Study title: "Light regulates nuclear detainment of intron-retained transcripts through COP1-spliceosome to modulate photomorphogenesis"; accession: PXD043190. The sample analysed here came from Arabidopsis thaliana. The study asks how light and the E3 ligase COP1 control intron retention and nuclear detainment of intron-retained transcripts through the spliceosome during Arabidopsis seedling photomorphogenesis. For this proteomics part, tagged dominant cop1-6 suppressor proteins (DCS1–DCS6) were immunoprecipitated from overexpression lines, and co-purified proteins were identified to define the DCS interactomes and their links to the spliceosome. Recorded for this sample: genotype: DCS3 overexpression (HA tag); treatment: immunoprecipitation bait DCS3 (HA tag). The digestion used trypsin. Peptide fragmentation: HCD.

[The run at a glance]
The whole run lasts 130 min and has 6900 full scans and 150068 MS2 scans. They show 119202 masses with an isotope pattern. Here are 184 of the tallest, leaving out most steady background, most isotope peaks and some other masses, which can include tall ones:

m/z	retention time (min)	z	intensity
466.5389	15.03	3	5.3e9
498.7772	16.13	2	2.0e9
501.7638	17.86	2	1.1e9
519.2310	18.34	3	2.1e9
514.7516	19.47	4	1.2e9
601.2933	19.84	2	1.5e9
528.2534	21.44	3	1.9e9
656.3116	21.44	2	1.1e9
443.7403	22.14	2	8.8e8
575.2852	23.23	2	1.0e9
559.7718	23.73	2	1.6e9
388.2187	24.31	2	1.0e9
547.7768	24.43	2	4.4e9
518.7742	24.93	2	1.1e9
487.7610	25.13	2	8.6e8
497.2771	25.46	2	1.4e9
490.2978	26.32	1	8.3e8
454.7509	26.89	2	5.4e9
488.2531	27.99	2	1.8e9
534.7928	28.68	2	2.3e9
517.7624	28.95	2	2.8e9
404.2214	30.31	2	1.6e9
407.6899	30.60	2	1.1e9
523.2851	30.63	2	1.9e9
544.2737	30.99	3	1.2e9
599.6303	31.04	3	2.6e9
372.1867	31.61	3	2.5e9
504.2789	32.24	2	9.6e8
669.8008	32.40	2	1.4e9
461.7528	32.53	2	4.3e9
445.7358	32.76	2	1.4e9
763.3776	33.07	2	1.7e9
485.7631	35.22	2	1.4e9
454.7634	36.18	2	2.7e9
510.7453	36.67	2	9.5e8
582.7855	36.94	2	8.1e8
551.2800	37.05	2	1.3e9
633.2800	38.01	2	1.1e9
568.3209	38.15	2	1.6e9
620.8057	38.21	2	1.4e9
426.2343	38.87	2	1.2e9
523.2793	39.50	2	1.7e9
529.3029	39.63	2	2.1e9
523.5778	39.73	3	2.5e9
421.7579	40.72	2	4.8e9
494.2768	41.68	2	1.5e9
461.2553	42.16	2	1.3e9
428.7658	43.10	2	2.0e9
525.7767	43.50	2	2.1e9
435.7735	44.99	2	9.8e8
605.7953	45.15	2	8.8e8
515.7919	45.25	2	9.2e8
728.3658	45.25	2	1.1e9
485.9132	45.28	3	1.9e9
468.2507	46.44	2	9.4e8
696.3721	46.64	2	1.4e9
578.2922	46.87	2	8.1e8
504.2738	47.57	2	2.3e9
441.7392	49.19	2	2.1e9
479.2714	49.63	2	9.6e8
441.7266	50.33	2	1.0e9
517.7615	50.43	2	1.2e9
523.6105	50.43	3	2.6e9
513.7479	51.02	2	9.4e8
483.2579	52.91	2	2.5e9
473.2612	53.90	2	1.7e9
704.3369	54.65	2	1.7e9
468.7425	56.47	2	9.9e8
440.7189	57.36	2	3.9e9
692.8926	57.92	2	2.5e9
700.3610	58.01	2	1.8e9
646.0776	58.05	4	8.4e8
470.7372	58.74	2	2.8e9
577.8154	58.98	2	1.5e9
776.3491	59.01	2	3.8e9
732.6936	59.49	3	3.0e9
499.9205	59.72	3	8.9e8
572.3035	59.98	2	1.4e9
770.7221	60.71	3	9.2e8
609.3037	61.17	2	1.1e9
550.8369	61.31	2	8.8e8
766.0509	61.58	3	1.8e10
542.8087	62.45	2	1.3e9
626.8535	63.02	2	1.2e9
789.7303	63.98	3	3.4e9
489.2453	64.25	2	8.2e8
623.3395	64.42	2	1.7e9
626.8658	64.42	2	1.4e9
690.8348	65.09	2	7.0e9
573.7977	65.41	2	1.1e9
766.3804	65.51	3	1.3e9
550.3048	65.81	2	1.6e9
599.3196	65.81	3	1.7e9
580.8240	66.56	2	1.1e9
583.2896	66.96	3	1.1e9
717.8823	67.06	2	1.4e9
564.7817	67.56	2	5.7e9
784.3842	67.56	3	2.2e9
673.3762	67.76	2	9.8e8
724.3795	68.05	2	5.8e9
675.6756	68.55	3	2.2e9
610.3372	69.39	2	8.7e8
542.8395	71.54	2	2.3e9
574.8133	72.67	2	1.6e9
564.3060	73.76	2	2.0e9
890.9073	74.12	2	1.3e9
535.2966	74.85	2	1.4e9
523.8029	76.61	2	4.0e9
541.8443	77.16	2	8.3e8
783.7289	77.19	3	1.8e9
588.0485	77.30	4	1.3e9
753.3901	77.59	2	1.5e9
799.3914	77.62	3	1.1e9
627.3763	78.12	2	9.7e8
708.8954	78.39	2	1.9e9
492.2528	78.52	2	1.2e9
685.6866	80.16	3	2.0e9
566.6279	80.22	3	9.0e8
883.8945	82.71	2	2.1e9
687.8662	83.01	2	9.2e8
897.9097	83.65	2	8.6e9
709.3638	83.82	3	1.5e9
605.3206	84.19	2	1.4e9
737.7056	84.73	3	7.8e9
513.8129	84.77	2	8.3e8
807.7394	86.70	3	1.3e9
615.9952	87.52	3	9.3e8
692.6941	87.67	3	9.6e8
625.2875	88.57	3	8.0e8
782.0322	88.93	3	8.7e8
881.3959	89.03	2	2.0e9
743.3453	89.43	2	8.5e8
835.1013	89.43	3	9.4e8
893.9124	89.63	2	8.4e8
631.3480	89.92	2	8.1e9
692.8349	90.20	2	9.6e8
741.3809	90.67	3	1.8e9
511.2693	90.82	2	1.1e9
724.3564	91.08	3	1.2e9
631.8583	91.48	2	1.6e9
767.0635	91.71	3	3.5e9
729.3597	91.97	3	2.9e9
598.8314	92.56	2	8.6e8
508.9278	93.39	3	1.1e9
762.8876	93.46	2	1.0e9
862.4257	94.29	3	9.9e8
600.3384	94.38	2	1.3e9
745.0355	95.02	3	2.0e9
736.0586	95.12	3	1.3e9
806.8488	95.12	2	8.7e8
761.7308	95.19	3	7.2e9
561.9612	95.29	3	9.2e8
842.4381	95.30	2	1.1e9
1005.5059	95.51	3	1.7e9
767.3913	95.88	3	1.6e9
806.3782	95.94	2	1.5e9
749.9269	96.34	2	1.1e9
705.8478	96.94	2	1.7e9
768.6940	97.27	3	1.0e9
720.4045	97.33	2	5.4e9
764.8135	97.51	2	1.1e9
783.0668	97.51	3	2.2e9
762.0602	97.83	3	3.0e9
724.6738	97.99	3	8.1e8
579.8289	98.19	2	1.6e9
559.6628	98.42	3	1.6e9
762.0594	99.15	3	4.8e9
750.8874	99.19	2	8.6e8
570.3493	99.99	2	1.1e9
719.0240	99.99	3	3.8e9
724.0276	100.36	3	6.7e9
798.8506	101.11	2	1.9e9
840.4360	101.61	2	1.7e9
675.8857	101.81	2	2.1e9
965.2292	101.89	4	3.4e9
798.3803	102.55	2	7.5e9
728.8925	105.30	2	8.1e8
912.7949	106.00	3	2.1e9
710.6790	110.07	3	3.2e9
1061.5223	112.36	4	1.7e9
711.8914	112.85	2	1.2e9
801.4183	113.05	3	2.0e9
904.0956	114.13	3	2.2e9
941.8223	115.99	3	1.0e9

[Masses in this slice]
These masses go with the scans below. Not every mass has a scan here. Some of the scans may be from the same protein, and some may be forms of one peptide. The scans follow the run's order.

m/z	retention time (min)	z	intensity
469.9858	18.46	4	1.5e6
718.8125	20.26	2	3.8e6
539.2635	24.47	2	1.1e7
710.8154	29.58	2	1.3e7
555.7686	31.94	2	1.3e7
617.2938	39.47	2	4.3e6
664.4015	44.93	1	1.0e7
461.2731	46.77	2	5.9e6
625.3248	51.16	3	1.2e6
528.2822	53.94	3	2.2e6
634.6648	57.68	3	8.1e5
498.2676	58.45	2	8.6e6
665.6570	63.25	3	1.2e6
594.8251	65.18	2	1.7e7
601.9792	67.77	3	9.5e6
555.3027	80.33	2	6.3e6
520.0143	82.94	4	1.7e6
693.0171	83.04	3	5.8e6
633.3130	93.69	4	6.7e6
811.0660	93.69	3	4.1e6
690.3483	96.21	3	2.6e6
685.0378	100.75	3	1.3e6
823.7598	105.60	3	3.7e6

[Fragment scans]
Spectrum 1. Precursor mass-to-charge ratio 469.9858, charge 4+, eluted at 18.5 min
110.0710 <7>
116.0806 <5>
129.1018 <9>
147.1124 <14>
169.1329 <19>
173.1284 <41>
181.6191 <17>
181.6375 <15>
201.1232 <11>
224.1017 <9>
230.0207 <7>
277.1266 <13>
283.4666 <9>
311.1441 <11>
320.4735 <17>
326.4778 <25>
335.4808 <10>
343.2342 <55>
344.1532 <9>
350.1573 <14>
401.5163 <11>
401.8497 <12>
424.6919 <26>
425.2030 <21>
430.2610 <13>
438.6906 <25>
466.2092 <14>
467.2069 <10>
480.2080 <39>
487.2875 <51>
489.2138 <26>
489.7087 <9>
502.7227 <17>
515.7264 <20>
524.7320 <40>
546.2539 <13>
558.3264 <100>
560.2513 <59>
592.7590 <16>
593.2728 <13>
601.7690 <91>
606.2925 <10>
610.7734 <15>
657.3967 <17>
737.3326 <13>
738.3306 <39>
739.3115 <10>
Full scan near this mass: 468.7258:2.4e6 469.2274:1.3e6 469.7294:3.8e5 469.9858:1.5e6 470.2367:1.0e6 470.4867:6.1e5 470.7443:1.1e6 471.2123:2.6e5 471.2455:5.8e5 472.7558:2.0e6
Candidate: DRDGHGTHTAATVAGSPVK
Posterior probability: 99%
Protein: Subtilisin-like protease SBT1.3 (SBT1.3, Q9FLI4)
Fragment assignments: 147.1124 = y1, 343.2342 = y3, 487.2875 = y5, 558.3264 = y6, 657.3967 = y7, 739.3115 = b7, 438.6906 = b8++, 489.2138 = b9++, 326.4778 = b9+++, 524.7320 = b10++, 350.1573 = b10+++, 560.2513 = b11++, 610.7734 = b12++, 129.1018 = y1-H2O, 480.2080 = b9-H2O++, 515.7264 = b10-H2O++, 601.7690 = b12-H2O++, 173.1284 = int. TV-CO, 201.1232 = int. TV, 110.0710 = imm(H)

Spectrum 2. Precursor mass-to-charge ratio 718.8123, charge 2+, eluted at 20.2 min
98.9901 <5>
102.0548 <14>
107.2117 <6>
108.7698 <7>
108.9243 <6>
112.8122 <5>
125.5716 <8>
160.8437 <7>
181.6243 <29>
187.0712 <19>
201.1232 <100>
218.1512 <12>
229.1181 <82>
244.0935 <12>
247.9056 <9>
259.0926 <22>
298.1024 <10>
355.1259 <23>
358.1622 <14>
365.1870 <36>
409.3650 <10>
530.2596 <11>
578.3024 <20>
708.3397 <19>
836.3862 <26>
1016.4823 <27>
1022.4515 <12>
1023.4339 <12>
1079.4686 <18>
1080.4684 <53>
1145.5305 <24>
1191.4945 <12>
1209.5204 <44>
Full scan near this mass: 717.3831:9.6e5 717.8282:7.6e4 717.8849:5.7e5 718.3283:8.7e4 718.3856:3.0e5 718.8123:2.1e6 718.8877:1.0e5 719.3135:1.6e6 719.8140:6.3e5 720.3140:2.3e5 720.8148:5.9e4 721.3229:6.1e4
Candidate: VEEGGEEENVM[Oxidation]AK
Posterior probability: 99%
Protein: Photosystem I assembly factor PSA3, chloroplastic (PSA3, Q9M3C6)
Fragment assignments: 218.1512 = y2, 365.1870 = y3, 578.3024 = y5, 836.3862 = y7, 1022.4515 = y9, 1079.4686 = y10, 229.1181 = b2, 358.1622 = b3, 1191.4945 = y11-NH3, 201.1232 = a2, 187.0712 = int. EG, 244.0935 = int. EN, 259.0926 = int. EE, 102.0548 = imm(E)

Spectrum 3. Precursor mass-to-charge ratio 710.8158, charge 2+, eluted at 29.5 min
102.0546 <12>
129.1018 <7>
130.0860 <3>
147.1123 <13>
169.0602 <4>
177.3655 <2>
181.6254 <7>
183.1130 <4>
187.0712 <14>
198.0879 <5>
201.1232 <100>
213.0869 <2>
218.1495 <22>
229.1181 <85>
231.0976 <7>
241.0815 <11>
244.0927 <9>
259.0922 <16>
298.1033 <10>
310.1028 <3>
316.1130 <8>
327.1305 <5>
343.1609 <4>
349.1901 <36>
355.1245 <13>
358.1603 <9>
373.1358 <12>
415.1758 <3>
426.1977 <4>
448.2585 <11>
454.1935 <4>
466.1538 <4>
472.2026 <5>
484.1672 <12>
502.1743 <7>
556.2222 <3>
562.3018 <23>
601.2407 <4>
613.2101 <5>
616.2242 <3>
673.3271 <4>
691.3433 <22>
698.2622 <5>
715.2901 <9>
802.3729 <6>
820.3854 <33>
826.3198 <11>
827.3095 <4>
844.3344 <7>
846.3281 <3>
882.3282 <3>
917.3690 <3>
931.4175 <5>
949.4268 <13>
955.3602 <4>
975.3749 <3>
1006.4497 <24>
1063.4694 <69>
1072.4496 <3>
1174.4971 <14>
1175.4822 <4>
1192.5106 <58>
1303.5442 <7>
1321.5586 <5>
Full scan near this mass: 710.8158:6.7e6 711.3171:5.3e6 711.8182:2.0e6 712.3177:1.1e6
Against scan 2, this peptide measures about 15.99 Da lighter. Recurring here: scan 2's b2, b3 and y2. Moved by the same mass: that scan's y3 to 349.1901, y5 to 562.3018, y7 to 820.3854, y9 to 1006.4497, y10 to 1063.4694.
Candidate: VEEGGEEENVMAK
Posterior probability: 99%
Protein: Photosystem I assembly factor PSA3, chloroplastic (PSA3, Q9M3C6)
Fragment assignments: 147.1123 = y1, 218.1495 = y2, 349.1901 = y3, 448.2585 = y4, 562.3018 = y5, 691.3433 = y6, 820.3854 = y7, 949.4268 = y8, 1006.4497 = y9, 1063.4694 = y10, 1192.5106 = y11, 1321.5586 = y12, 229.1181 = b2, 358.1603 = b3, 472.2026 = b5, 601.2407 = b6, 1072.4496 = b10, 129.1018 = y1-H2O, 130.0860 = y1-NH3, 673.3271 = y6-H2O, 802.3729 = y7-H2O, 931.4175 = y8-H2O, 1174.4971 = y11-H2O, 1175.4822 = y11-NH3, 1303.5442 = y12-H2O, 454.1935 = b5-H2O, 955.3602 = b9-H2O, 201.1232 = a2, 169.0602 = int. EG-H2O, 187.0712 = int. EG, 231.0976 = int. EE-CO, 241.0815 = int. EE-H2O, 244.0927 = int. EN, 259.0922 = int. EE, 298.1033 = int. EEG-H2O, 316.1130 = int. EEG, 343.1609 = int. ENV, 355.1245 = int. EEN-H2O, 373.1358 = int. EEN, 502.1743 = int. EEEN, 102.0546 = imm(E)

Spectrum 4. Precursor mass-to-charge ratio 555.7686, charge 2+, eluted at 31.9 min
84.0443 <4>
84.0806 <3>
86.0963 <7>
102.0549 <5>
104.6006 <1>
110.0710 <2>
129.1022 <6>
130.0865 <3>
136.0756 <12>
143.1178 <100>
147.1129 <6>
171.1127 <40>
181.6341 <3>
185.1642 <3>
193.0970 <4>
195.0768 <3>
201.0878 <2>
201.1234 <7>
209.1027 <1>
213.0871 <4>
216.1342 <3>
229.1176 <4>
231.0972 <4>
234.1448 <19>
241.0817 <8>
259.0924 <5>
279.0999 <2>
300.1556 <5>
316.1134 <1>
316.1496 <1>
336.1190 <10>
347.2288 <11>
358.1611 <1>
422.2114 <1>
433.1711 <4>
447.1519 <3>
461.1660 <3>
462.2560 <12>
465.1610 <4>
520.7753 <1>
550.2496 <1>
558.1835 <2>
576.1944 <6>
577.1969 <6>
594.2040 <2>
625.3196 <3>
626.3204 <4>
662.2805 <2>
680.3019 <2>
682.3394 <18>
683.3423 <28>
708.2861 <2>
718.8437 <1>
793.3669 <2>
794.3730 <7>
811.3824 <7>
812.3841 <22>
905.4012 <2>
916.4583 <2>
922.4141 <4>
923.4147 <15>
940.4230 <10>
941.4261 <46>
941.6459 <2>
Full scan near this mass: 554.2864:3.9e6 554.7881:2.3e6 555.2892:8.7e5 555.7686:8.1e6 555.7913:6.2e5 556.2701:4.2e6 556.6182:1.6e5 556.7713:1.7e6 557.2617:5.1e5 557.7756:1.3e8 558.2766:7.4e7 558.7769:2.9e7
Candidate: AVEEGYDISK
Posterior probability: 99%
Protein: Temperature-induced lipocalin-1 (TIL, Q9FGT8)
Fragment assignments: 147.1129 = y1, 234.1448 = y2, 347.2288 = y3, 462.2560 = y4, 625.3196 = y5, 682.3394 = y6, 811.3824 = y7, 940.4230 = y8, 171.1127 = b2, 300.1556 = b3, 129.1022 = y1-H2O, 130.0865 = y1-NH3, 216.1342 = y2-H2O, 793.3669 = y7-H2O, 922.4141 = y8-H2O, 143.1178 = a2, 201.1234 = int. IS, 229.1176 = int. VE, 231.0972 = int. EE-CO, 241.0817 = int. EE-H2O, 259.0924 = int. EE, 279.0999 = int. YD, 316.1134 = int. EEG, 316.1496 = int. DIS, 336.1190 = int. GYD, 358.1611 = int. VEE, 465.1610 = int. EGYD, 84.0443 = imm(E-H2O), 84.0806 = imm(K-NH3), 86.0963 = imm(L/I), 102.0549 = imm(E), 136.0756 = imm(Y)

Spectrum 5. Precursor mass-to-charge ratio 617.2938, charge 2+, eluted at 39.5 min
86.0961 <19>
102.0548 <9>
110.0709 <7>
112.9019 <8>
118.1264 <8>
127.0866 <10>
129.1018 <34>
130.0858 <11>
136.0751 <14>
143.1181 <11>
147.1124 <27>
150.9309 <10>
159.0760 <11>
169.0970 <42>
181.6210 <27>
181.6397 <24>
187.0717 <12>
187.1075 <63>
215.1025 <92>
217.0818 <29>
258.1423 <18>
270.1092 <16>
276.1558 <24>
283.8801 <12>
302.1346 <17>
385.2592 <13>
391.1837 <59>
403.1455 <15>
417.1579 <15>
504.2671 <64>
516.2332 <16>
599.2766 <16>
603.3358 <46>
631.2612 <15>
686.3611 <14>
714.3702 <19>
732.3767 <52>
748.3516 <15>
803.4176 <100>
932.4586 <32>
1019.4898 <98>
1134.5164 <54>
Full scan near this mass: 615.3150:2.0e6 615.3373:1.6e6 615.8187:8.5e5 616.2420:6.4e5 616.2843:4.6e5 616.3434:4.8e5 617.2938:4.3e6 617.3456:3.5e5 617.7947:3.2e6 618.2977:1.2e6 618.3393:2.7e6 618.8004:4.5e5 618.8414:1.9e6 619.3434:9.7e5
Candidate: VDSEAEVLDEK
Posterior probability: 99%
Protein: Peptidyl-prolyl cis-trans isomerase FKBP42 (FKBP42, Q9LDC0)
Fragment assignments: 147.1124 = y1, 276.1558 = y2, 391.1837 = y3, 504.2671 = y4, 603.3358 = y5, 732.3767 = y6, 803.4176 = y7, 932.4586 = y8, 1019.4898 = y9, 1134.5164 = y10, 215.1025 = b2, 302.1346 = b3, 631.2612 = b6, 129.1018 = y1-H2O, 130.0858 = y1-NH3, 258.1423 = y2-H2O, 714.3702 = y6-H2O, 187.1075 = a2, 217.0818 = int. SE, 403.1455 = int. DSEA, 86.0961 = imm(L/I), 102.0548 = imm(E)

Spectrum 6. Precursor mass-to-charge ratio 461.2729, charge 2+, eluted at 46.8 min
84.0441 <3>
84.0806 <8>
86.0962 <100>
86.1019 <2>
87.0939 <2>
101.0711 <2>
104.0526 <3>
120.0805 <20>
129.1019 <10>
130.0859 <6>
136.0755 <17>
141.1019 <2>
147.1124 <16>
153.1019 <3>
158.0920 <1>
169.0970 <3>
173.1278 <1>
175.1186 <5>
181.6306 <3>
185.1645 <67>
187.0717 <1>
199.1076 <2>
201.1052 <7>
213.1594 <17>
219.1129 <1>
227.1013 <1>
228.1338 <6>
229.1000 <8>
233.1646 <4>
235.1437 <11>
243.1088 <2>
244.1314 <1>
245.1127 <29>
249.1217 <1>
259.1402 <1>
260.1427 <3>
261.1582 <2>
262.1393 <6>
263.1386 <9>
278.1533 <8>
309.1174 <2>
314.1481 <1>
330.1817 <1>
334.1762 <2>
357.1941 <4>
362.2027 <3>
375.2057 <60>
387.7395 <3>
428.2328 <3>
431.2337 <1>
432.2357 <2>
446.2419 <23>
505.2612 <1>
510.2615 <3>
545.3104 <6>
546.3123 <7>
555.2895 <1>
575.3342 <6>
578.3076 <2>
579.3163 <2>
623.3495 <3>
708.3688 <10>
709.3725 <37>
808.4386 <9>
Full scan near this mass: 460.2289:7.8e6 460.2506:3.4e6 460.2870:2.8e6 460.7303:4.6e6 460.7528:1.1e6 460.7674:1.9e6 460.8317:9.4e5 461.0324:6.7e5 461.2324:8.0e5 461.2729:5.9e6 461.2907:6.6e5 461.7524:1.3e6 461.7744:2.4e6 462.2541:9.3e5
Candidate: unidentified

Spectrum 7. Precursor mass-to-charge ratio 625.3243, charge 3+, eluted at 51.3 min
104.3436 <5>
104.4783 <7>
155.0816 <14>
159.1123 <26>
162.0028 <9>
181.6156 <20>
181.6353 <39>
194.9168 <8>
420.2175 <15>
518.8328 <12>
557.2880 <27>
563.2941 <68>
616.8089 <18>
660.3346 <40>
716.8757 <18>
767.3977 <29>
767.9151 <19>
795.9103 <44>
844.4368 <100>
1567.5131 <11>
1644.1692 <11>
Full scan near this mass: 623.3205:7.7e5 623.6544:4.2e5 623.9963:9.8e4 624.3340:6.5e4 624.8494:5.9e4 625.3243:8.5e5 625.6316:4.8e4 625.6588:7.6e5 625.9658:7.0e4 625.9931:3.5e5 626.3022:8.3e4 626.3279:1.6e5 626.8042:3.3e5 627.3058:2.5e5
Candidate: SVPGTLSTTRPLEDASSR
Posterior probability: 90%
Protein: Uncharacterized protein T2E22.5 (T2E22.5, Q9C7B4)
Fragment assignments: 420.2175 = y4, 616.8089 = y11++, 660.3346 = y12++, 716.8757 = y13++, 767.3977 = y14++, 795.9103 = y15++, 563.2941 = y16+++, 844.4368 = b9, 557.2880 = y10-H2O++, 159.1123 = a2, 155.0816 = int. PG

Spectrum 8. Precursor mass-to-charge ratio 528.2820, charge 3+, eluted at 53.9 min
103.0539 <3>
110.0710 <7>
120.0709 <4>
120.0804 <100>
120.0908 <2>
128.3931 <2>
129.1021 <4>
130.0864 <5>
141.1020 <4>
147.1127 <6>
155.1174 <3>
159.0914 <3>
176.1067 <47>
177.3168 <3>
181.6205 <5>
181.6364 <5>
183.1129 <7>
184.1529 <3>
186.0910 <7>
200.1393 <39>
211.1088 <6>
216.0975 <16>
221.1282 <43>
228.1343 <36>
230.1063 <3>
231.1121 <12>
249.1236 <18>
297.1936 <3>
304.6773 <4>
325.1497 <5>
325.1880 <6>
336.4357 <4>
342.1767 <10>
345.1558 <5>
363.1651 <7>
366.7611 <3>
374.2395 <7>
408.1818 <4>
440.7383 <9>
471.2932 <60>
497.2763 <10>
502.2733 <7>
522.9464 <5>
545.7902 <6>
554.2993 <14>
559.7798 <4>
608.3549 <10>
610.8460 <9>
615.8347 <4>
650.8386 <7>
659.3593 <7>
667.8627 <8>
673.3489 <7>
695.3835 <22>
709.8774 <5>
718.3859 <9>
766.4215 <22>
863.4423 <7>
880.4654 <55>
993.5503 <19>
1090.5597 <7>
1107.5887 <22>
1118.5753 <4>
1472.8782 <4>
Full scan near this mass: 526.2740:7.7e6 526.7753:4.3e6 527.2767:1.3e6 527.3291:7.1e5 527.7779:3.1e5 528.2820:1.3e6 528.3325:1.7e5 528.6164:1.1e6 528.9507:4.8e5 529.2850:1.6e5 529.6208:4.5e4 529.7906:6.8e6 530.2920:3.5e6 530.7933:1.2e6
Candidate: FTNLNLNASHPGGIK
Posterior probability: 99%
Protein: YUP8H12R.36 (YUP8H12R.36, O64547)
Fragment assignments: 147.1127 = y1, 374.2395 = y4, 471.2932 = y5, 608.3549 = y6, 304.6773 = y6++, 695.3835 = y7, 766.4215 = y8, 880.4654 = y9, 440.7383 = y9++, 993.5503 = y10, 497.2763 = y10++, 1107.5887 = y11, 554.2993 = y11++, 610.8460 = y12++, 667.8627 = y13++, 718.3859 = y14++, 249.1236 = b2, 363.1651 = b3, 129.1021 = y1-H2O, 130.0864 = y1-NH3, 863.4423 = y9-NH3, 1090.5597 = y11-NH3, 545.7902 = y11-NH3++, 709.8774 = y14-NH3++, 231.1121 = b2-H2O, 345.1558 = b3-H2O, 221.1282 = a2, 200.1393 = int. NL-CO, 216.0975 = int. TN, 228.1343 = int. NL, 325.1880 = int. PGGI, 342.1767 = int. NLN, 110.0710 = imm(H), 120.0804 = imm(F)

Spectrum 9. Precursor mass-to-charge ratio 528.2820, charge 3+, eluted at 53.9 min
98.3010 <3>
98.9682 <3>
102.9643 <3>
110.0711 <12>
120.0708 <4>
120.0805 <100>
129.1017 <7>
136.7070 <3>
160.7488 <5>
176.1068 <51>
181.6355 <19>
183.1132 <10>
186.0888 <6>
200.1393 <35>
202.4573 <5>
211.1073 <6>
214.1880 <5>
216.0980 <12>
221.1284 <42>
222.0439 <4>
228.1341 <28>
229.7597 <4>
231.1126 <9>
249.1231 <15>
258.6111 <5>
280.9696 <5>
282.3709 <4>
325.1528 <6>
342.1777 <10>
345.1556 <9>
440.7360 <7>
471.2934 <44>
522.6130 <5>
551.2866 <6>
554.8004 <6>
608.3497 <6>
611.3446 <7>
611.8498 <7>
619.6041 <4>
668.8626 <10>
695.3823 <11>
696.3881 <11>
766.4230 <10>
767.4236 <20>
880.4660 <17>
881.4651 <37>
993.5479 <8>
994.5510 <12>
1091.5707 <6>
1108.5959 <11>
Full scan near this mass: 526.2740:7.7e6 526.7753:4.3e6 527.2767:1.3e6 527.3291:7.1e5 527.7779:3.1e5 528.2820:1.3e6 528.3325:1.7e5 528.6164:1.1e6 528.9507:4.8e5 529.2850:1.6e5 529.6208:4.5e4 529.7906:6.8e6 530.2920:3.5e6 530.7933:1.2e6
Same precursor as scan 8 and at about the same time. Recurring here: scan 8's b2, y5, y6, y7, y8, y9, y9++ and y10.
Candidate: FTNLNLNASHPGGIK
Posterior probability: 99%
Protein: YUP8H12R.36 (YUP8H12R.36, O64547)
Fragment assignments: 471.2934 = y5, 608.3497 = y6, 695.3823 = y7, 766.4230 = y8, 880.4660 = y9, 440.7360 = y9++, 993.5479 = y10, 249.1231 = b2, 129.1017 = y1-H2O, 231.1126 = b2-H2O, 345.1556 = b3-H2O, 221.1284 = a2, 522.6130 = p-NH3+++, 186.0888 = int. NA, 200.1393 = int. NL-CO, 216.0980 = int. TN, 228.1341 = int. NL, 342.1777 = int. NLN, 110.0711 = imm(H), 120.0805 = imm(F)

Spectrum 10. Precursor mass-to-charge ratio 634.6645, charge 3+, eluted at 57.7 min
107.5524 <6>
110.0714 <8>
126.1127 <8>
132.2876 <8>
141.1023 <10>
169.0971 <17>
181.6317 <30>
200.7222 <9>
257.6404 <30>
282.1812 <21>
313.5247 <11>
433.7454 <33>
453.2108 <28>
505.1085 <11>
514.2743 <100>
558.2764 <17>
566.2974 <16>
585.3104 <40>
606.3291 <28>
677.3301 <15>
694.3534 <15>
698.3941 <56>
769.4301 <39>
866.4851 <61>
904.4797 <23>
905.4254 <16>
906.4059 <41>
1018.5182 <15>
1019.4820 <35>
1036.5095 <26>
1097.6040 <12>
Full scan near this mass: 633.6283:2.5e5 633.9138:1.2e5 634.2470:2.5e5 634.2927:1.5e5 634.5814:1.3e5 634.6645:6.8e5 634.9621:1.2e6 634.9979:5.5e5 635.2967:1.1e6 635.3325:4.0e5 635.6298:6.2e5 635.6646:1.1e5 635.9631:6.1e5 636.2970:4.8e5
Candidate: QAAVVHSDDLPALAPQNR
Posterior probability: 90%
Protein: NO-associated protein 1, chloroplastic/mitochondrial (NOA1, Q66GP9)
Fragment assignments: 514.2743 = y4, 257.6404 = y4++, 585.3104 = y5, 698.3941 = y6, 769.4301 = y7, 866.4851 = y8, 433.7454 = y8++, 1036.5095 = b10, 453.2108 = b9-H2O++, 1019.4820 = b10-NH3, 558.2764 = b11-H2O++, 141.1023 = int. PA-CO, 169.0971 = int. PA, 282.1812 = int. LPA, 110.0714 = imm(H)

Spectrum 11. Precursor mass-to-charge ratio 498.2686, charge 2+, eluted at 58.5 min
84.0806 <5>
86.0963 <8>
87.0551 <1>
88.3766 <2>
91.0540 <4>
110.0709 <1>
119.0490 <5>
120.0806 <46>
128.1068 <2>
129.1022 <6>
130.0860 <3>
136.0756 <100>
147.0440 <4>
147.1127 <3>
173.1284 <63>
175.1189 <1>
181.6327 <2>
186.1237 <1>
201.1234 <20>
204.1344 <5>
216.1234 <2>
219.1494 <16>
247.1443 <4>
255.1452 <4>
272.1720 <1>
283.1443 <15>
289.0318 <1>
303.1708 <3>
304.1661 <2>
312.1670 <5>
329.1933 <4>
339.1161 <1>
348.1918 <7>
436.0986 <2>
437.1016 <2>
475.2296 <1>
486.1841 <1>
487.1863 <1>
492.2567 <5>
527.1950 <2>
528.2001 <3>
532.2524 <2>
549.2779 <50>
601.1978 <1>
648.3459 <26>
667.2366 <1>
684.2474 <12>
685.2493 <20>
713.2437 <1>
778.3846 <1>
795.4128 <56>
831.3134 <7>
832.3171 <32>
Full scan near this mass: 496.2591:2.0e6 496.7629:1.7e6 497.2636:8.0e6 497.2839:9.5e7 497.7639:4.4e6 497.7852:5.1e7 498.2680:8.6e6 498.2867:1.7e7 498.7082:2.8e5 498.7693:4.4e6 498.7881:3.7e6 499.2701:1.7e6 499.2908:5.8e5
Candidate: SIFVGYGPR
Posterior probability: 99%
Protein: Alkaline-phosphatase-like family protein (At4g29690, Q9SU82)
Fragment assignments: 175.1189 = y1, 272.1720 = y2, 329.1933 = y3, 492.2567 = y4, 549.2779 = y5, 648.3459 = y6, 795.4128 = y7, 201.1234 = b2, 348.1918 = b3, 255.1452 = y2-NH3, 312.1670 = y3-NH3, 475.2296 = y4-NH3, 532.2524 = y5-NH3, 778.3846 = y7-NH3, 173.1284 = a2, 219.1494 = int. FV-CO, 247.1443 = int. FV, 304.1661 = int. FVG, 86.0963 = imm(L/I), 120.0806 = imm(F), 136.0756 = imm(Y)

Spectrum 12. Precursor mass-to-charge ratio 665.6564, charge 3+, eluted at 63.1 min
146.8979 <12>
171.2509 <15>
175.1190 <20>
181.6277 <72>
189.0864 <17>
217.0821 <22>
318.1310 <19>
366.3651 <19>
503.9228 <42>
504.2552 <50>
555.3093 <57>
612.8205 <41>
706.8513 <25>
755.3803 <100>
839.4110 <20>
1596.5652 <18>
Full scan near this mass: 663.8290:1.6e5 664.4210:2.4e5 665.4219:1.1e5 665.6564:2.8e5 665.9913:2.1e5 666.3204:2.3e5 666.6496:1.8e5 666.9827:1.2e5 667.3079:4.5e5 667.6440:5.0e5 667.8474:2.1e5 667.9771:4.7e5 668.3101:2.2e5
Candidate: SETPAPGMN[Deamidated]GAIEVPRPDR
Posterior probability: 90%
Protein: hypothetical protein (AT9943_LOCUS14073, A0A7G2EYR4)
Fragment assignments: 175.1190 = y1, 555.3093 = y10++, 612.8205 = y11++, 706.8513 = y13++, 755.3803 = y14++, 217.0821 = b2, 318.1310 = b3, 189.0864 = a2

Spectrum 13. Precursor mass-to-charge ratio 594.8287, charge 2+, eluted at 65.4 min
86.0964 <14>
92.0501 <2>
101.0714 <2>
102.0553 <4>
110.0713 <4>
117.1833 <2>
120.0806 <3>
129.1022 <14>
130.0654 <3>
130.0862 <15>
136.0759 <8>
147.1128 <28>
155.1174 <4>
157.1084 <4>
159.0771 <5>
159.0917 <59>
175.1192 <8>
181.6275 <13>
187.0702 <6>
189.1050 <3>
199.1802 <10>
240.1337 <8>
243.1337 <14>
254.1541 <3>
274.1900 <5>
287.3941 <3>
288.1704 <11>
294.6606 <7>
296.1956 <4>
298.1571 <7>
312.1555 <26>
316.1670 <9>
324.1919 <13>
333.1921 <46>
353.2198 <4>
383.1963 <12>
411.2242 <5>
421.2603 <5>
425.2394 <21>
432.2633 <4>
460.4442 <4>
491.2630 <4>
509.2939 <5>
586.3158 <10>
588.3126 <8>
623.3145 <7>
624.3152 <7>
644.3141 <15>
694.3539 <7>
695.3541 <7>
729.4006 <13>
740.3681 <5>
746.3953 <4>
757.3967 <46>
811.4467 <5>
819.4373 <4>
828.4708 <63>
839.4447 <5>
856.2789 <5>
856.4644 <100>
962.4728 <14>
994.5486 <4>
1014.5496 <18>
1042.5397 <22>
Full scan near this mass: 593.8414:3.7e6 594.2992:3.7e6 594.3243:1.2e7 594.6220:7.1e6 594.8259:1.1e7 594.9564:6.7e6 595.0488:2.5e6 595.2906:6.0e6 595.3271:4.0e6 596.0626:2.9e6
Candidate: RPEFGGLVWK
Posterior probability: 85%
Protein: Subtilisin-like protease SBT1.3 (SBT1.3, Q9FLI4)
Fragment assignments: 147.1128 = y1, 333.1921 = y2, 432.2633 = y3, 383.1963 = b3, 644.3141 = b6, 757.3967 = b7, 856.4644 = b8, 1042.5397 = b9, 129.1022 = y1-H2O, 130.0862 = y1-NH3, 316.1670 = y2-NH3, 1014.5496 = y9-H2O, 740.3681 = b7-NH3, 839.4447 = b8-NH3, 729.4006 = a7, 828.4708 = a8, 586.3158 = p-NH3++, 86.0964 = imm(L/I), 102.0553 = imm(E), 120.0806 = imm(F), 159.0917 = imm(W)

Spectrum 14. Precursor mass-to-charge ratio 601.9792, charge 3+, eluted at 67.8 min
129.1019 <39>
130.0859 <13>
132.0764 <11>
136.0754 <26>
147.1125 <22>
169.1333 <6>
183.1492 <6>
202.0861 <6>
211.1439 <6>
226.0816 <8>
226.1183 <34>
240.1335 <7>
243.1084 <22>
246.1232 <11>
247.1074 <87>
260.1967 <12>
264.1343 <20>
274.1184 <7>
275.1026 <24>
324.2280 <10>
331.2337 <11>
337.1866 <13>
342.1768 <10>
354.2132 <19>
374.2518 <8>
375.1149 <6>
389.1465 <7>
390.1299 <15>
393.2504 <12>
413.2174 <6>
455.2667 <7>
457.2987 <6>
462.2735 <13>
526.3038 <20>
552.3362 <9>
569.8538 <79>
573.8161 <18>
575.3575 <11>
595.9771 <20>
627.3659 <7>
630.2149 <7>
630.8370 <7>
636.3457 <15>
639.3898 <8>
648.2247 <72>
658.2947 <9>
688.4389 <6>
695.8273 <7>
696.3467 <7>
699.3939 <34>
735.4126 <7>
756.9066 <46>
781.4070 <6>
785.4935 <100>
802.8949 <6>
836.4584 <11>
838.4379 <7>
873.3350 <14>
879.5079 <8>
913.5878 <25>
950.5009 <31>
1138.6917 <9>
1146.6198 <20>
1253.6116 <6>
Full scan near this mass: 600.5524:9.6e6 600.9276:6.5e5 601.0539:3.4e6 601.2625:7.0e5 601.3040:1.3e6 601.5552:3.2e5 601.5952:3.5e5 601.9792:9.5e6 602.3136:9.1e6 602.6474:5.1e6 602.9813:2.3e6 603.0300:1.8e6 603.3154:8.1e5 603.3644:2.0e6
Candidate: QYDGSDPQKPLLMAIK
Posterior probability: 99%
Protein: Membrane steroid-binding protein 1 (MSBP1, Q9XFM6)
Fragment assignments: 147.1125 = y1, 260.1967 = y2, 331.2337 = y3, 462.2735 = y4, 575.3575 = y5, 688.4389 = y6, 785.4935 = y7, 393.2504 = y7++, 913.5878 = y8, 457.2987 = y8++, 1138.6917 = y10, 569.8538 = y10++, 627.3659 = y11++, 699.3939 = y13++, 756.9066 = y14++, 838.4379 = y15++, 129.1019 = y1-H2O, 130.0859 = y1-NH3, 274.1184 = b2-H2O, 275.1026 = b2-NH3, 389.1465 = b3-H2O, 390.1299 = b3-NH3, 648.2247 = b6-H2O, 873.3350 = b8-H2O, 264.1343 = a2, 595.9771 = p-H2O+++, 183.1492 = int. PL-CO, 211.1439 = int. PL, 226.1183 = int. PQ, 324.2280 = int. PLL, 354.2132 = int. PQK, 375.1149 = int. DGSD, 455.2667 = int. PLLM, 526.3038 = int. PLLMA, 639.3898 = int. PLLMAI, 136.0754 = imm(Y)

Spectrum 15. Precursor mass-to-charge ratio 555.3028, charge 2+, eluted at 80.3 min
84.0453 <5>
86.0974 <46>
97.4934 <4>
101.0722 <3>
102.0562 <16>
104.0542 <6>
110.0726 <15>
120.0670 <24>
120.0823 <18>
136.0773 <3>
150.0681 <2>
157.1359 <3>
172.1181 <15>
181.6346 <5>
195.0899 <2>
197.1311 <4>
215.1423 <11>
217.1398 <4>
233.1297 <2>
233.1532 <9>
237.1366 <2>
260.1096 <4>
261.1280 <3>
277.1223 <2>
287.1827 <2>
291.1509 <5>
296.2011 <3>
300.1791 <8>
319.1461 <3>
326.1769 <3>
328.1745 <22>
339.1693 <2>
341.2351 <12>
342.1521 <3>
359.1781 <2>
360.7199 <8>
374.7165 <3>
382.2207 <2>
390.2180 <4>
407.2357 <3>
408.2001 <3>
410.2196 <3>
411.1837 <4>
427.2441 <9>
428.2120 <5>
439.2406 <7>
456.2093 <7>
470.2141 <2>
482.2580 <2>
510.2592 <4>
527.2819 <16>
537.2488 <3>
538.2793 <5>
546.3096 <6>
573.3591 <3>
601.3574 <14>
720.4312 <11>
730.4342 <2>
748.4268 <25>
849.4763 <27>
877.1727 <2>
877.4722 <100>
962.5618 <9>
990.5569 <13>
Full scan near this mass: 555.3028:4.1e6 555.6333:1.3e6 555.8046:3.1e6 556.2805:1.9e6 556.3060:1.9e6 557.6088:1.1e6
Candidate: ALRPYFELT
Posterior probability: 98%
Protein: 26S proteasome non-ATPase regulatory subunit 3 homolog A (RPN3A, Q9LNU4)
Fragment assignments: 120.0670 = y1, 233.1532 = y2, 341.2351 = b3, 601.3574 = b5, 748.4268 = b6, 374.7165 = b6++, 877.4722 = b7, 439.2406 = b7++, 990.5569 = b8, 102.0562 = y1-H2O, 215.1423 = y2-H2O, 157.1359 = a2, 573.3591 = a5, 720.4312 = a6, 849.4763 = a7, 962.5618 = a8, 546.3096 = p-H2O++, 261.1280 = int. PY, 277.1223 = int. FE, 408.2001 = int. PYF, 84.0453 = imm(E-H2O), 86.0974 = imm(L/I), 120.0823 = imm(F), 136.0773 = imm(Y)

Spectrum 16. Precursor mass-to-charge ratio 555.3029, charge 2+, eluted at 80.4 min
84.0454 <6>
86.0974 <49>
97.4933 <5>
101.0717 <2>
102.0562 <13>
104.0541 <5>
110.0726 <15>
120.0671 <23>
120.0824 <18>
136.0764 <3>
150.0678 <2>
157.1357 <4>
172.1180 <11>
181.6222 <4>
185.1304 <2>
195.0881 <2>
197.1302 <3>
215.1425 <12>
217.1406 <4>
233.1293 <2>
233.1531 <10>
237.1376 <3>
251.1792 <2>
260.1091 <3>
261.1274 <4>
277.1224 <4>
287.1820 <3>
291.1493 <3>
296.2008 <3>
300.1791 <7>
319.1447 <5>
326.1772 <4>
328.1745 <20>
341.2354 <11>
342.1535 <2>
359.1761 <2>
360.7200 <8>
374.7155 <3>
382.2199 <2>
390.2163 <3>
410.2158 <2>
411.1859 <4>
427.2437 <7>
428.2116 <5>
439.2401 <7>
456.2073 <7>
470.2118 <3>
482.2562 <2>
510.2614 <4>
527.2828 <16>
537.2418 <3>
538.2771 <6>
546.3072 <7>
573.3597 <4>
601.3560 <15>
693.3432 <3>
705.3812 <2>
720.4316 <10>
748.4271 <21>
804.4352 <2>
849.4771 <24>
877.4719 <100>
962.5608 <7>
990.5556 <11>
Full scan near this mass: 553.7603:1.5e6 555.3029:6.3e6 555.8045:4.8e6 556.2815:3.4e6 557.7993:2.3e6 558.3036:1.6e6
The same precursor as scan 15 and at about the same time. Recurring here: scan 15's b5, b6, b6++, b7, b7++, b8, y1 and y2.
Candidate: ALRPYFELT
Posterior probability: 99%
Protein: 26S proteasome non-ATPase regulatory subunit 3 homolog A (RPN3A, Q9LNU4)
Fragment assignments: 120.0671 = y1, 233.1531 = y2, 185.1304 = b2, 341.2354 = b3, 601.3560 = b5, 748.4271 = b6, 374.7155 = b6++, 877.4719 = b7, 439.2401 = b7++, 990.5556 = b8, 102.0562 = y1-H2O, 215.1425 = y2-H2O, 157.1357 = a2, 573.3597 = a5, 720.4316 = a6, 849.4771 = a7, 962.5608 = a8, 546.3072 = p-H2O++, 261.1274 = int. PY, 277.1224 = int. FE, 537.2418 = int. PYFE, 84.0454 = imm(E-H2O), 86.0974 = imm(L/I), 120.0824 = imm(F), 136.0764 = imm(Y)

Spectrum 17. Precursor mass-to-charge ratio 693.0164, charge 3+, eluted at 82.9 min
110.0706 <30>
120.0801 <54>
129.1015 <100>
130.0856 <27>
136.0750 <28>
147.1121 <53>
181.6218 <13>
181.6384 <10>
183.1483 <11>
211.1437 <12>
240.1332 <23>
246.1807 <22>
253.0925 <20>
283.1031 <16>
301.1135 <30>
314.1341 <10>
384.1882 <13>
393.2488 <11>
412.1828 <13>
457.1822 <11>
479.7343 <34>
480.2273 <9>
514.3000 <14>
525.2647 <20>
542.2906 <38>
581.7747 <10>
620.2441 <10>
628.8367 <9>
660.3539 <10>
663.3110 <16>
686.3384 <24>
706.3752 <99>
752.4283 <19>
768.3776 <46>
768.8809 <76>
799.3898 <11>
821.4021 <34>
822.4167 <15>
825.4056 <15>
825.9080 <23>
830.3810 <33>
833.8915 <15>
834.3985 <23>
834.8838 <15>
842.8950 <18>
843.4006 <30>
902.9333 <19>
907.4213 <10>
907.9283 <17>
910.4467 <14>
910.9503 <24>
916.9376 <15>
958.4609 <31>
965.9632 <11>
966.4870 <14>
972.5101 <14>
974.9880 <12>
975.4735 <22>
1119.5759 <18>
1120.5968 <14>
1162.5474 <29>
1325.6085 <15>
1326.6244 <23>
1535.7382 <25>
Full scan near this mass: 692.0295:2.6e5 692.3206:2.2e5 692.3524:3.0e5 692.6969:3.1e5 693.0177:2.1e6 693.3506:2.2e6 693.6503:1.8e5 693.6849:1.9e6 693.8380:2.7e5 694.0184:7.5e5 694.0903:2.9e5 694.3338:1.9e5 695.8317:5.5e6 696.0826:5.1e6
Candidate: KEGNLPLYGFHDPESFVK
Posterior probability: 99%
Protein: 6-phosphogluconate dehydrogenase, decarboxylating 2 (PGD2, Q9FWA3)
Fragment assignments: 147.1121 = y1, 246.1807 = y2, 393.2488 = y3, 706.3752 = y6, 821.4021 = y7, 958.4609 = y8, 479.7343 = y8++, 1162.5474 = y10, 581.7747 = y10++, 1325.6085 = y11, 663.3110 = y11++, 1535.7382 = y13, 768.3776 = y13++, 910.4467 = y16++, 542.2906 = b5, 752.4283 = b7, 972.5101 = b9, 1119.5759 = b10, 686.3384 = b12++, 799.3898 = b14++, 842.8950 = b15++, 965.9632 = b17++, 129.1015 = y1-H2O, 130.0856 = y1-NH3, 240.1332 = b2-H2O, 412.1828 = b4-NH3, 525.2647 = b5-NH3, 833.8915 = b15-H2O++, 907.4213 = b16-H2O++, 907.9283 = b16-NH3++, 514.3000 = a5, 183.1483 = int. LP-CO, 211.1437 = int. LP, 253.0925 = int. HD, 283.1031 = int. EGN-H2O, 301.1135 = int. EGN, 314.1341 = int. PES, 457.1822 = int. GFHD, 110.0706 = imm(H), 120.0801 = imm(F), 136.0750 = imm(Y), 768.8809 = y13++ 13C, 834.3985 = b15-H2O++ 13C, 843.4006 = b15++ 13C, 910.9503 = y16++ 13C

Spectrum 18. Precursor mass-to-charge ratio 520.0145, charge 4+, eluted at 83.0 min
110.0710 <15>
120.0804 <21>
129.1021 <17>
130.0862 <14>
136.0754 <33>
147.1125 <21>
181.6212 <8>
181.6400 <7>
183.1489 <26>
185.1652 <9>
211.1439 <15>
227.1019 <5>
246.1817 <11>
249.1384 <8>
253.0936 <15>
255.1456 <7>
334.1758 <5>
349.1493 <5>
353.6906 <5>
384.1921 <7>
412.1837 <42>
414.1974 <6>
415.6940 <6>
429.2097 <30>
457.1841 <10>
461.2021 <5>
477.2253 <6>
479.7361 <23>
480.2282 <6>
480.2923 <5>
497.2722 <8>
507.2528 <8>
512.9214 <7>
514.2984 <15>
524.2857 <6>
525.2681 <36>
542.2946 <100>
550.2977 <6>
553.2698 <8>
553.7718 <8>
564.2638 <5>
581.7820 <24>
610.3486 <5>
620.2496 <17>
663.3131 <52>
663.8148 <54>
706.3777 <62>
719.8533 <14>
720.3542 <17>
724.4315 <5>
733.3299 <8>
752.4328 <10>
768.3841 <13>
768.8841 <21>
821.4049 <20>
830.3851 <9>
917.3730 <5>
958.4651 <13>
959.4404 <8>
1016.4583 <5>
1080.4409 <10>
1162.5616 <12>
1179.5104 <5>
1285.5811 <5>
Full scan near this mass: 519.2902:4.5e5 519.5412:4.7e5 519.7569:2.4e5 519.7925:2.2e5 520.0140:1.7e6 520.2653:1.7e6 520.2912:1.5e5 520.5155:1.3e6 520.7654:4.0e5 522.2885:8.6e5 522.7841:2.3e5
Same neutral mass as scan 17, in a different charge state and at about the same time. Shared peaks include scan 17's y6, y7, y8, y8++, y10, y10++, y11++ and y13++.
Candidate: KEGNLPLYGFHDPESFVK
Posterior probability: 99%
Protein: 6-phosphogluconate dehydrogenase, decarboxylating 2 (PGD2, Q9FWA3)
Fragment assignments: 147.1125 = y1, 246.1817 = y2, 706.3777 = y6, 353.6906 = y6++, 821.4049 = y7, 958.4651 = y8, 479.7361 = y8++, 553.2698 = y9++, 1162.5616 = y10, 581.7820 = y10++, 663.3131 = y11++, 719.8533 = y12++, 768.3841 = y13++, 429.2097 = b4, 542.2946 = b5, 752.4328 = b7, 129.1021 = y1-H2O, 130.0862 = y1-NH3, 412.1837 = b4-NH3, 524.2857 = b5-H2O, 525.2681 = b5-NH3, 514.2984 = a5, 724.4315 = a7, 183.1489 = int. LP-CO, 211.1439 = int. LP, 227.1019 = int. PE, 253.0936 = int. HD, 334.1758 = int. LYG, 414.1974 = int. EGNL, 457.1841 = int. GFHD, 461.2021 = int. PESF, 110.0710 = imm(H), 120.0804 = imm(F), 136.0754 = imm(Y), 553.7718 = y9++ 13C, 663.8148 = y11++ 13C, 720.3542 = y12++ 13C, 768.8841 = y13++ 13C

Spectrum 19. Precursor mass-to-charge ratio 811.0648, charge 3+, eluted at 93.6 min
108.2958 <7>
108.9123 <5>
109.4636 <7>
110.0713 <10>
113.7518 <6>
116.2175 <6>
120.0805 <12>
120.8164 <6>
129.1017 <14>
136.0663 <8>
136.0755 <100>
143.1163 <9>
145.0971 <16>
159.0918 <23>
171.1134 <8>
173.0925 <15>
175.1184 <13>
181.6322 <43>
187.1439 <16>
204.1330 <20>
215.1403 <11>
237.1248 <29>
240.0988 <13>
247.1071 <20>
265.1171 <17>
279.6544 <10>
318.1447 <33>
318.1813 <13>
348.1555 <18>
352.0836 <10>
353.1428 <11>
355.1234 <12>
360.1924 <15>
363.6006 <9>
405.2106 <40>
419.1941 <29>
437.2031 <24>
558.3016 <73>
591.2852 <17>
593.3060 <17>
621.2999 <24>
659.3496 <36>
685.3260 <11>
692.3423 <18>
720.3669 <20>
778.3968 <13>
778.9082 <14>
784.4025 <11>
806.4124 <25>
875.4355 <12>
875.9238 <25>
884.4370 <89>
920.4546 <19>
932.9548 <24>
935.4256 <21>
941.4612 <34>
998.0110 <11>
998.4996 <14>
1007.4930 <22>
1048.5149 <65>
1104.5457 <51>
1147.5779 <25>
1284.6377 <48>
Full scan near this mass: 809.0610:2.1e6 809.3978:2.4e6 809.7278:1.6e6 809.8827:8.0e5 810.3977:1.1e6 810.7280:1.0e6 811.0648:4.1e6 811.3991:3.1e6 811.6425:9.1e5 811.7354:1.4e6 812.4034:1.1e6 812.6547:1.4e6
Candidate: ATYTLNPDGTIHVLNETWSNGK
Posterior probability: 99%
Protein: Temperature-induced lipocalin-1 (TIL, Q9FGT8)
Fragment assignments: 204.1330 = y2, 318.1813 = y3, 405.2106 = y4, 591.2852 = y5, 692.3423 = y6, 935.4256 = y8, 1048.5149 = y9, 778.3968 = y14++, 884.4370 = y16++, 941.4612 = y17++, 998.0110 = y18++, 173.0925 = b2, 437.2031 = b4, 1147.5779 = b11, 1284.6377 = b12, 129.1017 = y1-H2O, 875.4355 = y16-H2O++, 875.9238 = y16-NH3++, 932.9548 = y17-NH3++, 318.1447 = b3-H2O, 419.1941 = b4-H2O, 145.0971 = a2, 187.1439 = int. TL-CO, 215.1403 = int. TL, 237.1248 = int. TY-CO, 247.1071 = int. TY-H2O, 265.1171 = int. TY, 621.2999 = int. PDGTIH, 110.0713 = imm(H), 136.0755 = imm(Y), 159.0918 = imm(W)

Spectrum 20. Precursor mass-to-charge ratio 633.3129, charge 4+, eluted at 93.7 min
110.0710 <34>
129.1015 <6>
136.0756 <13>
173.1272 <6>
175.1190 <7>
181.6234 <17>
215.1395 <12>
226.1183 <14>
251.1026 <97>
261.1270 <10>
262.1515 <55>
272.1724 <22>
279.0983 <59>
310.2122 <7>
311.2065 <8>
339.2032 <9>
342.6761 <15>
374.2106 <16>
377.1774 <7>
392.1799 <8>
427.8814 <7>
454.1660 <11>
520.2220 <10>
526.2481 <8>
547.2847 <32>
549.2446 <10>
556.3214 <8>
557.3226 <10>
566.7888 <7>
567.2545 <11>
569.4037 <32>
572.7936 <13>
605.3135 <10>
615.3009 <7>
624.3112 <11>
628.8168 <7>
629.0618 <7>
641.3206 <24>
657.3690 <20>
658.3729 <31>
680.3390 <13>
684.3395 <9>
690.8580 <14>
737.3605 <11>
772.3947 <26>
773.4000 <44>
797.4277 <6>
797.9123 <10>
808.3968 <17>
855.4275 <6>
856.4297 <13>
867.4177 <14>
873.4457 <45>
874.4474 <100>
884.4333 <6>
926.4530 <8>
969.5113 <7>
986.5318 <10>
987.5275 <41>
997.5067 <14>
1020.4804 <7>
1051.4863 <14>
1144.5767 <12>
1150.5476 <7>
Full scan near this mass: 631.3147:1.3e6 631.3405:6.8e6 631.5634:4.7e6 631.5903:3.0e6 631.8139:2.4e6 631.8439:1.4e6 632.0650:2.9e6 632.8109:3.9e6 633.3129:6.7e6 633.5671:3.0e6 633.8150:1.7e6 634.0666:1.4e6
Candidate: unknown

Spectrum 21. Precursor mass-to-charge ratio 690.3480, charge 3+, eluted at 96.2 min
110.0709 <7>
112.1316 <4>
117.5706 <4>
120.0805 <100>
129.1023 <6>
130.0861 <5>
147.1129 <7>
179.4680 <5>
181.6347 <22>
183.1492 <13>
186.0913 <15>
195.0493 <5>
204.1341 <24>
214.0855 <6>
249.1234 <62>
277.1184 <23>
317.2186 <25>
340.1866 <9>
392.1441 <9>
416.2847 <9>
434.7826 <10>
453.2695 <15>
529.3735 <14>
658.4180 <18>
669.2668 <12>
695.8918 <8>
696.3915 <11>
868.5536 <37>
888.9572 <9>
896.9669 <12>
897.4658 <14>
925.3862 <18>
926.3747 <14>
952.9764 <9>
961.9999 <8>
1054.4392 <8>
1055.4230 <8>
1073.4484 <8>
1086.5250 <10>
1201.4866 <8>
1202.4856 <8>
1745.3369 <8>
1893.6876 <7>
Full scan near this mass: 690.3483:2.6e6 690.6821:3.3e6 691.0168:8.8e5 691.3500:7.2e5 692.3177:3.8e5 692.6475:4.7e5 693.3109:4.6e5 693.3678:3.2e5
Candidate: FEDTWHEQQPIELVLGK
Posterior probability: 99%
Protein: Peptidyl-prolyl cis-trans isomerase FKBP42 (FKBP42, Q9LDC0)
Fragment assignments: 147.1129 = y1, 204.1341 = y2, 317.2186 = y3, 416.2847 = y4, 529.3735 = y5, 658.4180 = y6, 868.5536 = y8, 434.7826 = y8++, 695.8918 = y12++, 896.9669 = y15++, 277.1184 = b2, 392.1441 = b3, 1073.4484 = b8, 1201.4866 = b9, 129.1023 = y1-H2O, 130.0861 = y1-NH3, 1055.4230 = b8-H2O, 952.9764 = b16-H2O++, 249.1234 = a2, 340.1866 = int. PIE, 453.2695 = int. PIEL, 110.0709 = imm(H), 120.0805 = imm(F), 696.3915 = y12++ 13C, 897.4658 = y15++ 13C, 1202.4856 = b9 13C

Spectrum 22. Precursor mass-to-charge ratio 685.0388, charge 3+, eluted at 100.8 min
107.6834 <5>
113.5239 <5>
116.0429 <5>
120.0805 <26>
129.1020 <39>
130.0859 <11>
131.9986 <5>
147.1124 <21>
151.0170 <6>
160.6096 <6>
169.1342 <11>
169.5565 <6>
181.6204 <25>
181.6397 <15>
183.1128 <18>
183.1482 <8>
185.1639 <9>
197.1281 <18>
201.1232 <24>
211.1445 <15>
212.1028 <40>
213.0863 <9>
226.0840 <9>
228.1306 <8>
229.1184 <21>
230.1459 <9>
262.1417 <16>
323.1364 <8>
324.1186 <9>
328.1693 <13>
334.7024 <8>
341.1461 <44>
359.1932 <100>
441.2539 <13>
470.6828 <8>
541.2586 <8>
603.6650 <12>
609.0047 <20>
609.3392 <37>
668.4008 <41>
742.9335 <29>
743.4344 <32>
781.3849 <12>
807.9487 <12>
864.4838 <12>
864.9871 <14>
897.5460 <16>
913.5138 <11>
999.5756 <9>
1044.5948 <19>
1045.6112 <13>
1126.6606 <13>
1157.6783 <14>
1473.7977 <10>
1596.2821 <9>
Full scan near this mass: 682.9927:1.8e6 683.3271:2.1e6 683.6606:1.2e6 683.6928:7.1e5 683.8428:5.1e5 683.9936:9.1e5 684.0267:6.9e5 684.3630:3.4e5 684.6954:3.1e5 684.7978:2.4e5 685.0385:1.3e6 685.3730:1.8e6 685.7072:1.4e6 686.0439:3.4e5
Candidate: LDPNEPVMLFTKPLVPDK
Posterior probability: 99%
Protein: YUP8H12R.36 (YUP8H12R.36, O64547)
Fragment assignments: 147.1124 = y1, 262.1417 = y2, 359.1932 = y3, 668.4008 = y6, 334.7024 = y6++, 897.5460 = y8, 1044.5948 = y9, 1157.6783 = y10, 742.9335 = y13++, 864.4838 = y15++, 609.0047 = y16+++, 229.1184 = b2, 129.1020 = y1-H2O, 130.0859 = y1-NH3, 201.1232 = a2, 323.1364 = int. PNE-H2O, 328.1693 = int. PVM, 341.1461 = int. PNE, 441.2539 = int. PVML, 120.0805 = imm(F), 609.3392 = y16+++ 13C, 743.4344 = y13++ 13C, 864.9871 = y15++ 13C

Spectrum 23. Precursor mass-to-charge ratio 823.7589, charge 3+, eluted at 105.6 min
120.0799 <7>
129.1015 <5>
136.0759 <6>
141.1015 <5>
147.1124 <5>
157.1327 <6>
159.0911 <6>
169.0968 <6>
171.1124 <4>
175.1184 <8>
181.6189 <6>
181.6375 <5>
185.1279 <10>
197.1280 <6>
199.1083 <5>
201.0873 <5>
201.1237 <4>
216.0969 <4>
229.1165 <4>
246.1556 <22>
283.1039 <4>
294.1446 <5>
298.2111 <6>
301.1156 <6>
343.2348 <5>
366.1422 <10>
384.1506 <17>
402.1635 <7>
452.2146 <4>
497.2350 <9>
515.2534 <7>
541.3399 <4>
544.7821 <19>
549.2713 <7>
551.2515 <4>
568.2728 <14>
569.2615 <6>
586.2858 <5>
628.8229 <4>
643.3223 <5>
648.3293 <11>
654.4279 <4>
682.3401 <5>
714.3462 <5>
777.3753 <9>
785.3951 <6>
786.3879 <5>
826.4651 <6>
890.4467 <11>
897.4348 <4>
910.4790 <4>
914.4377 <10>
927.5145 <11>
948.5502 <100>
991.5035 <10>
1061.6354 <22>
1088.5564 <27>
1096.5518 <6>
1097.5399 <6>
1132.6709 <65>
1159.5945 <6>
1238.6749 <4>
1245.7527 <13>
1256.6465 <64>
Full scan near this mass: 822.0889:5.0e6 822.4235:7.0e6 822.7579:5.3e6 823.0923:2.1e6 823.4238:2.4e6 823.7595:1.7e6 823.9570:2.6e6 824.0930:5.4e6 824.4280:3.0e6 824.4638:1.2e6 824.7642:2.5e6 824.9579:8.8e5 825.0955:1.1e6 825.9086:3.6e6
Candidate: WTVQQAAELSVPAPTIESSLDAR
Posterior probability: 99%
Protein: 6-phosphogluconate dehydrogenase, decarboxylating 2 (PGD2, Q9FWA3)
Fragment assignments: 175.1184 = y1, 246.1556 = y2, 648.3293 = y6, 777.3753 = y7, 890.4467 = y8, 991.5035 = y9, 1088.5564 = y10, 544.7821 = y10++, 1159.5945 = y11, 1256.6465 = y12, 628.8229 = y12++, 515.2534 = b4, 643.3223 = b5, 714.3462 = b6, 785.3951 = b7, 914.4377 = b8, 1096.5518 = b10-H2O, 159.0911 = imm(W)

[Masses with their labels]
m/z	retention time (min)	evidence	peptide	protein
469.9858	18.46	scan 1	DRDGHGTHTAATVAGSPVK	SBT1.3
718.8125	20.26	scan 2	VEEGGEEENVM[Oxidation]AK	PSA3
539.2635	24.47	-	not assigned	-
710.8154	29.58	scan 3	VEEGGEEENVMAK	PSA3
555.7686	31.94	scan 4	AVEEGYDISK	TIL
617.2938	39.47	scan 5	VDSEAEVLDEK	FKBP42
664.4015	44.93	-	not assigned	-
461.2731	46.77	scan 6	not assigned	-
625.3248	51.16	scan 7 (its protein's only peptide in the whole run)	SVPGTLSTTRPLEDASSR	T2E22.5 (rests on one peptide)
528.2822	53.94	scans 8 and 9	FTNLNLNASHPGGIK	YUP8H12R.36
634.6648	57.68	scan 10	QAAVVHSDDLPALAPQNR	NOA1
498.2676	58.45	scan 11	SIFVGYGPR	Alkaline-phosphatase-like family protein (Q9SU82)
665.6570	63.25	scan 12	SETPAPGMN[Deamidated]GAIEVPRPDR	hypothetical protein (A0A7G2EYR4)
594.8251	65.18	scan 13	RPEFGGLVWK	SBT1.3
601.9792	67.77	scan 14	QYDGSDPQKPLLMAIK	MSBP1
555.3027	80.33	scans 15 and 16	ALRPYFELT	RPN3A
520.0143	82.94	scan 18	KEGNLPLYGFHDPESFVK	PGD2
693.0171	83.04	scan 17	KEGNLPLYGFHDPESFVK	PGD2
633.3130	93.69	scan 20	not assigned	-
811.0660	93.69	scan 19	ATYTLNPDGTIHVLNETWSNGK	TIL
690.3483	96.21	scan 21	FEDTWHEQQPIELVLGK	FKBP42
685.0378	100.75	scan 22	LDPNEPVMLFTKPLVPDK	YUP8H12R.36
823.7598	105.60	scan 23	WTVQQAAELSVPAPTIESSLDAR	PGD2

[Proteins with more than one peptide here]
- Scans 1 and 13: 2 peptides of Subtilisin-like protease SBT1.3 (SBT1.3, Q9FLI4). These scans cover residues 223-241 and 753-762 of its 780 residues.
- Scans 4 and 19: 2 peptides of Temperature-induced lipocalin-1 (TIL, Q9FGT8). These scans cover residues 42-63 and 145-154 of its 186 residues.
- Scans 5 and 21: 2 peptides of Peptidyl-prolyl cis-trans isomerase FKBP42 (FKBP42, Q9LDC0). These scans cover residues 40-50 and 85-101 of its 365 residues.
- Scans 8, 9 and 22: 2 peptides of YUP8H12R.36 (YUP8H12R.36, O64547). These scans cover residues 373-387 and 403-420 of its 483 residues.
- Scans 17, 18 and 23: 2 peptides of 6-phosphogluconate dehydrogenase, decarboxylating 2 (PGD2, Q9FWA3). These scans cover residues 50-67 and 271-293 of its 486 residues.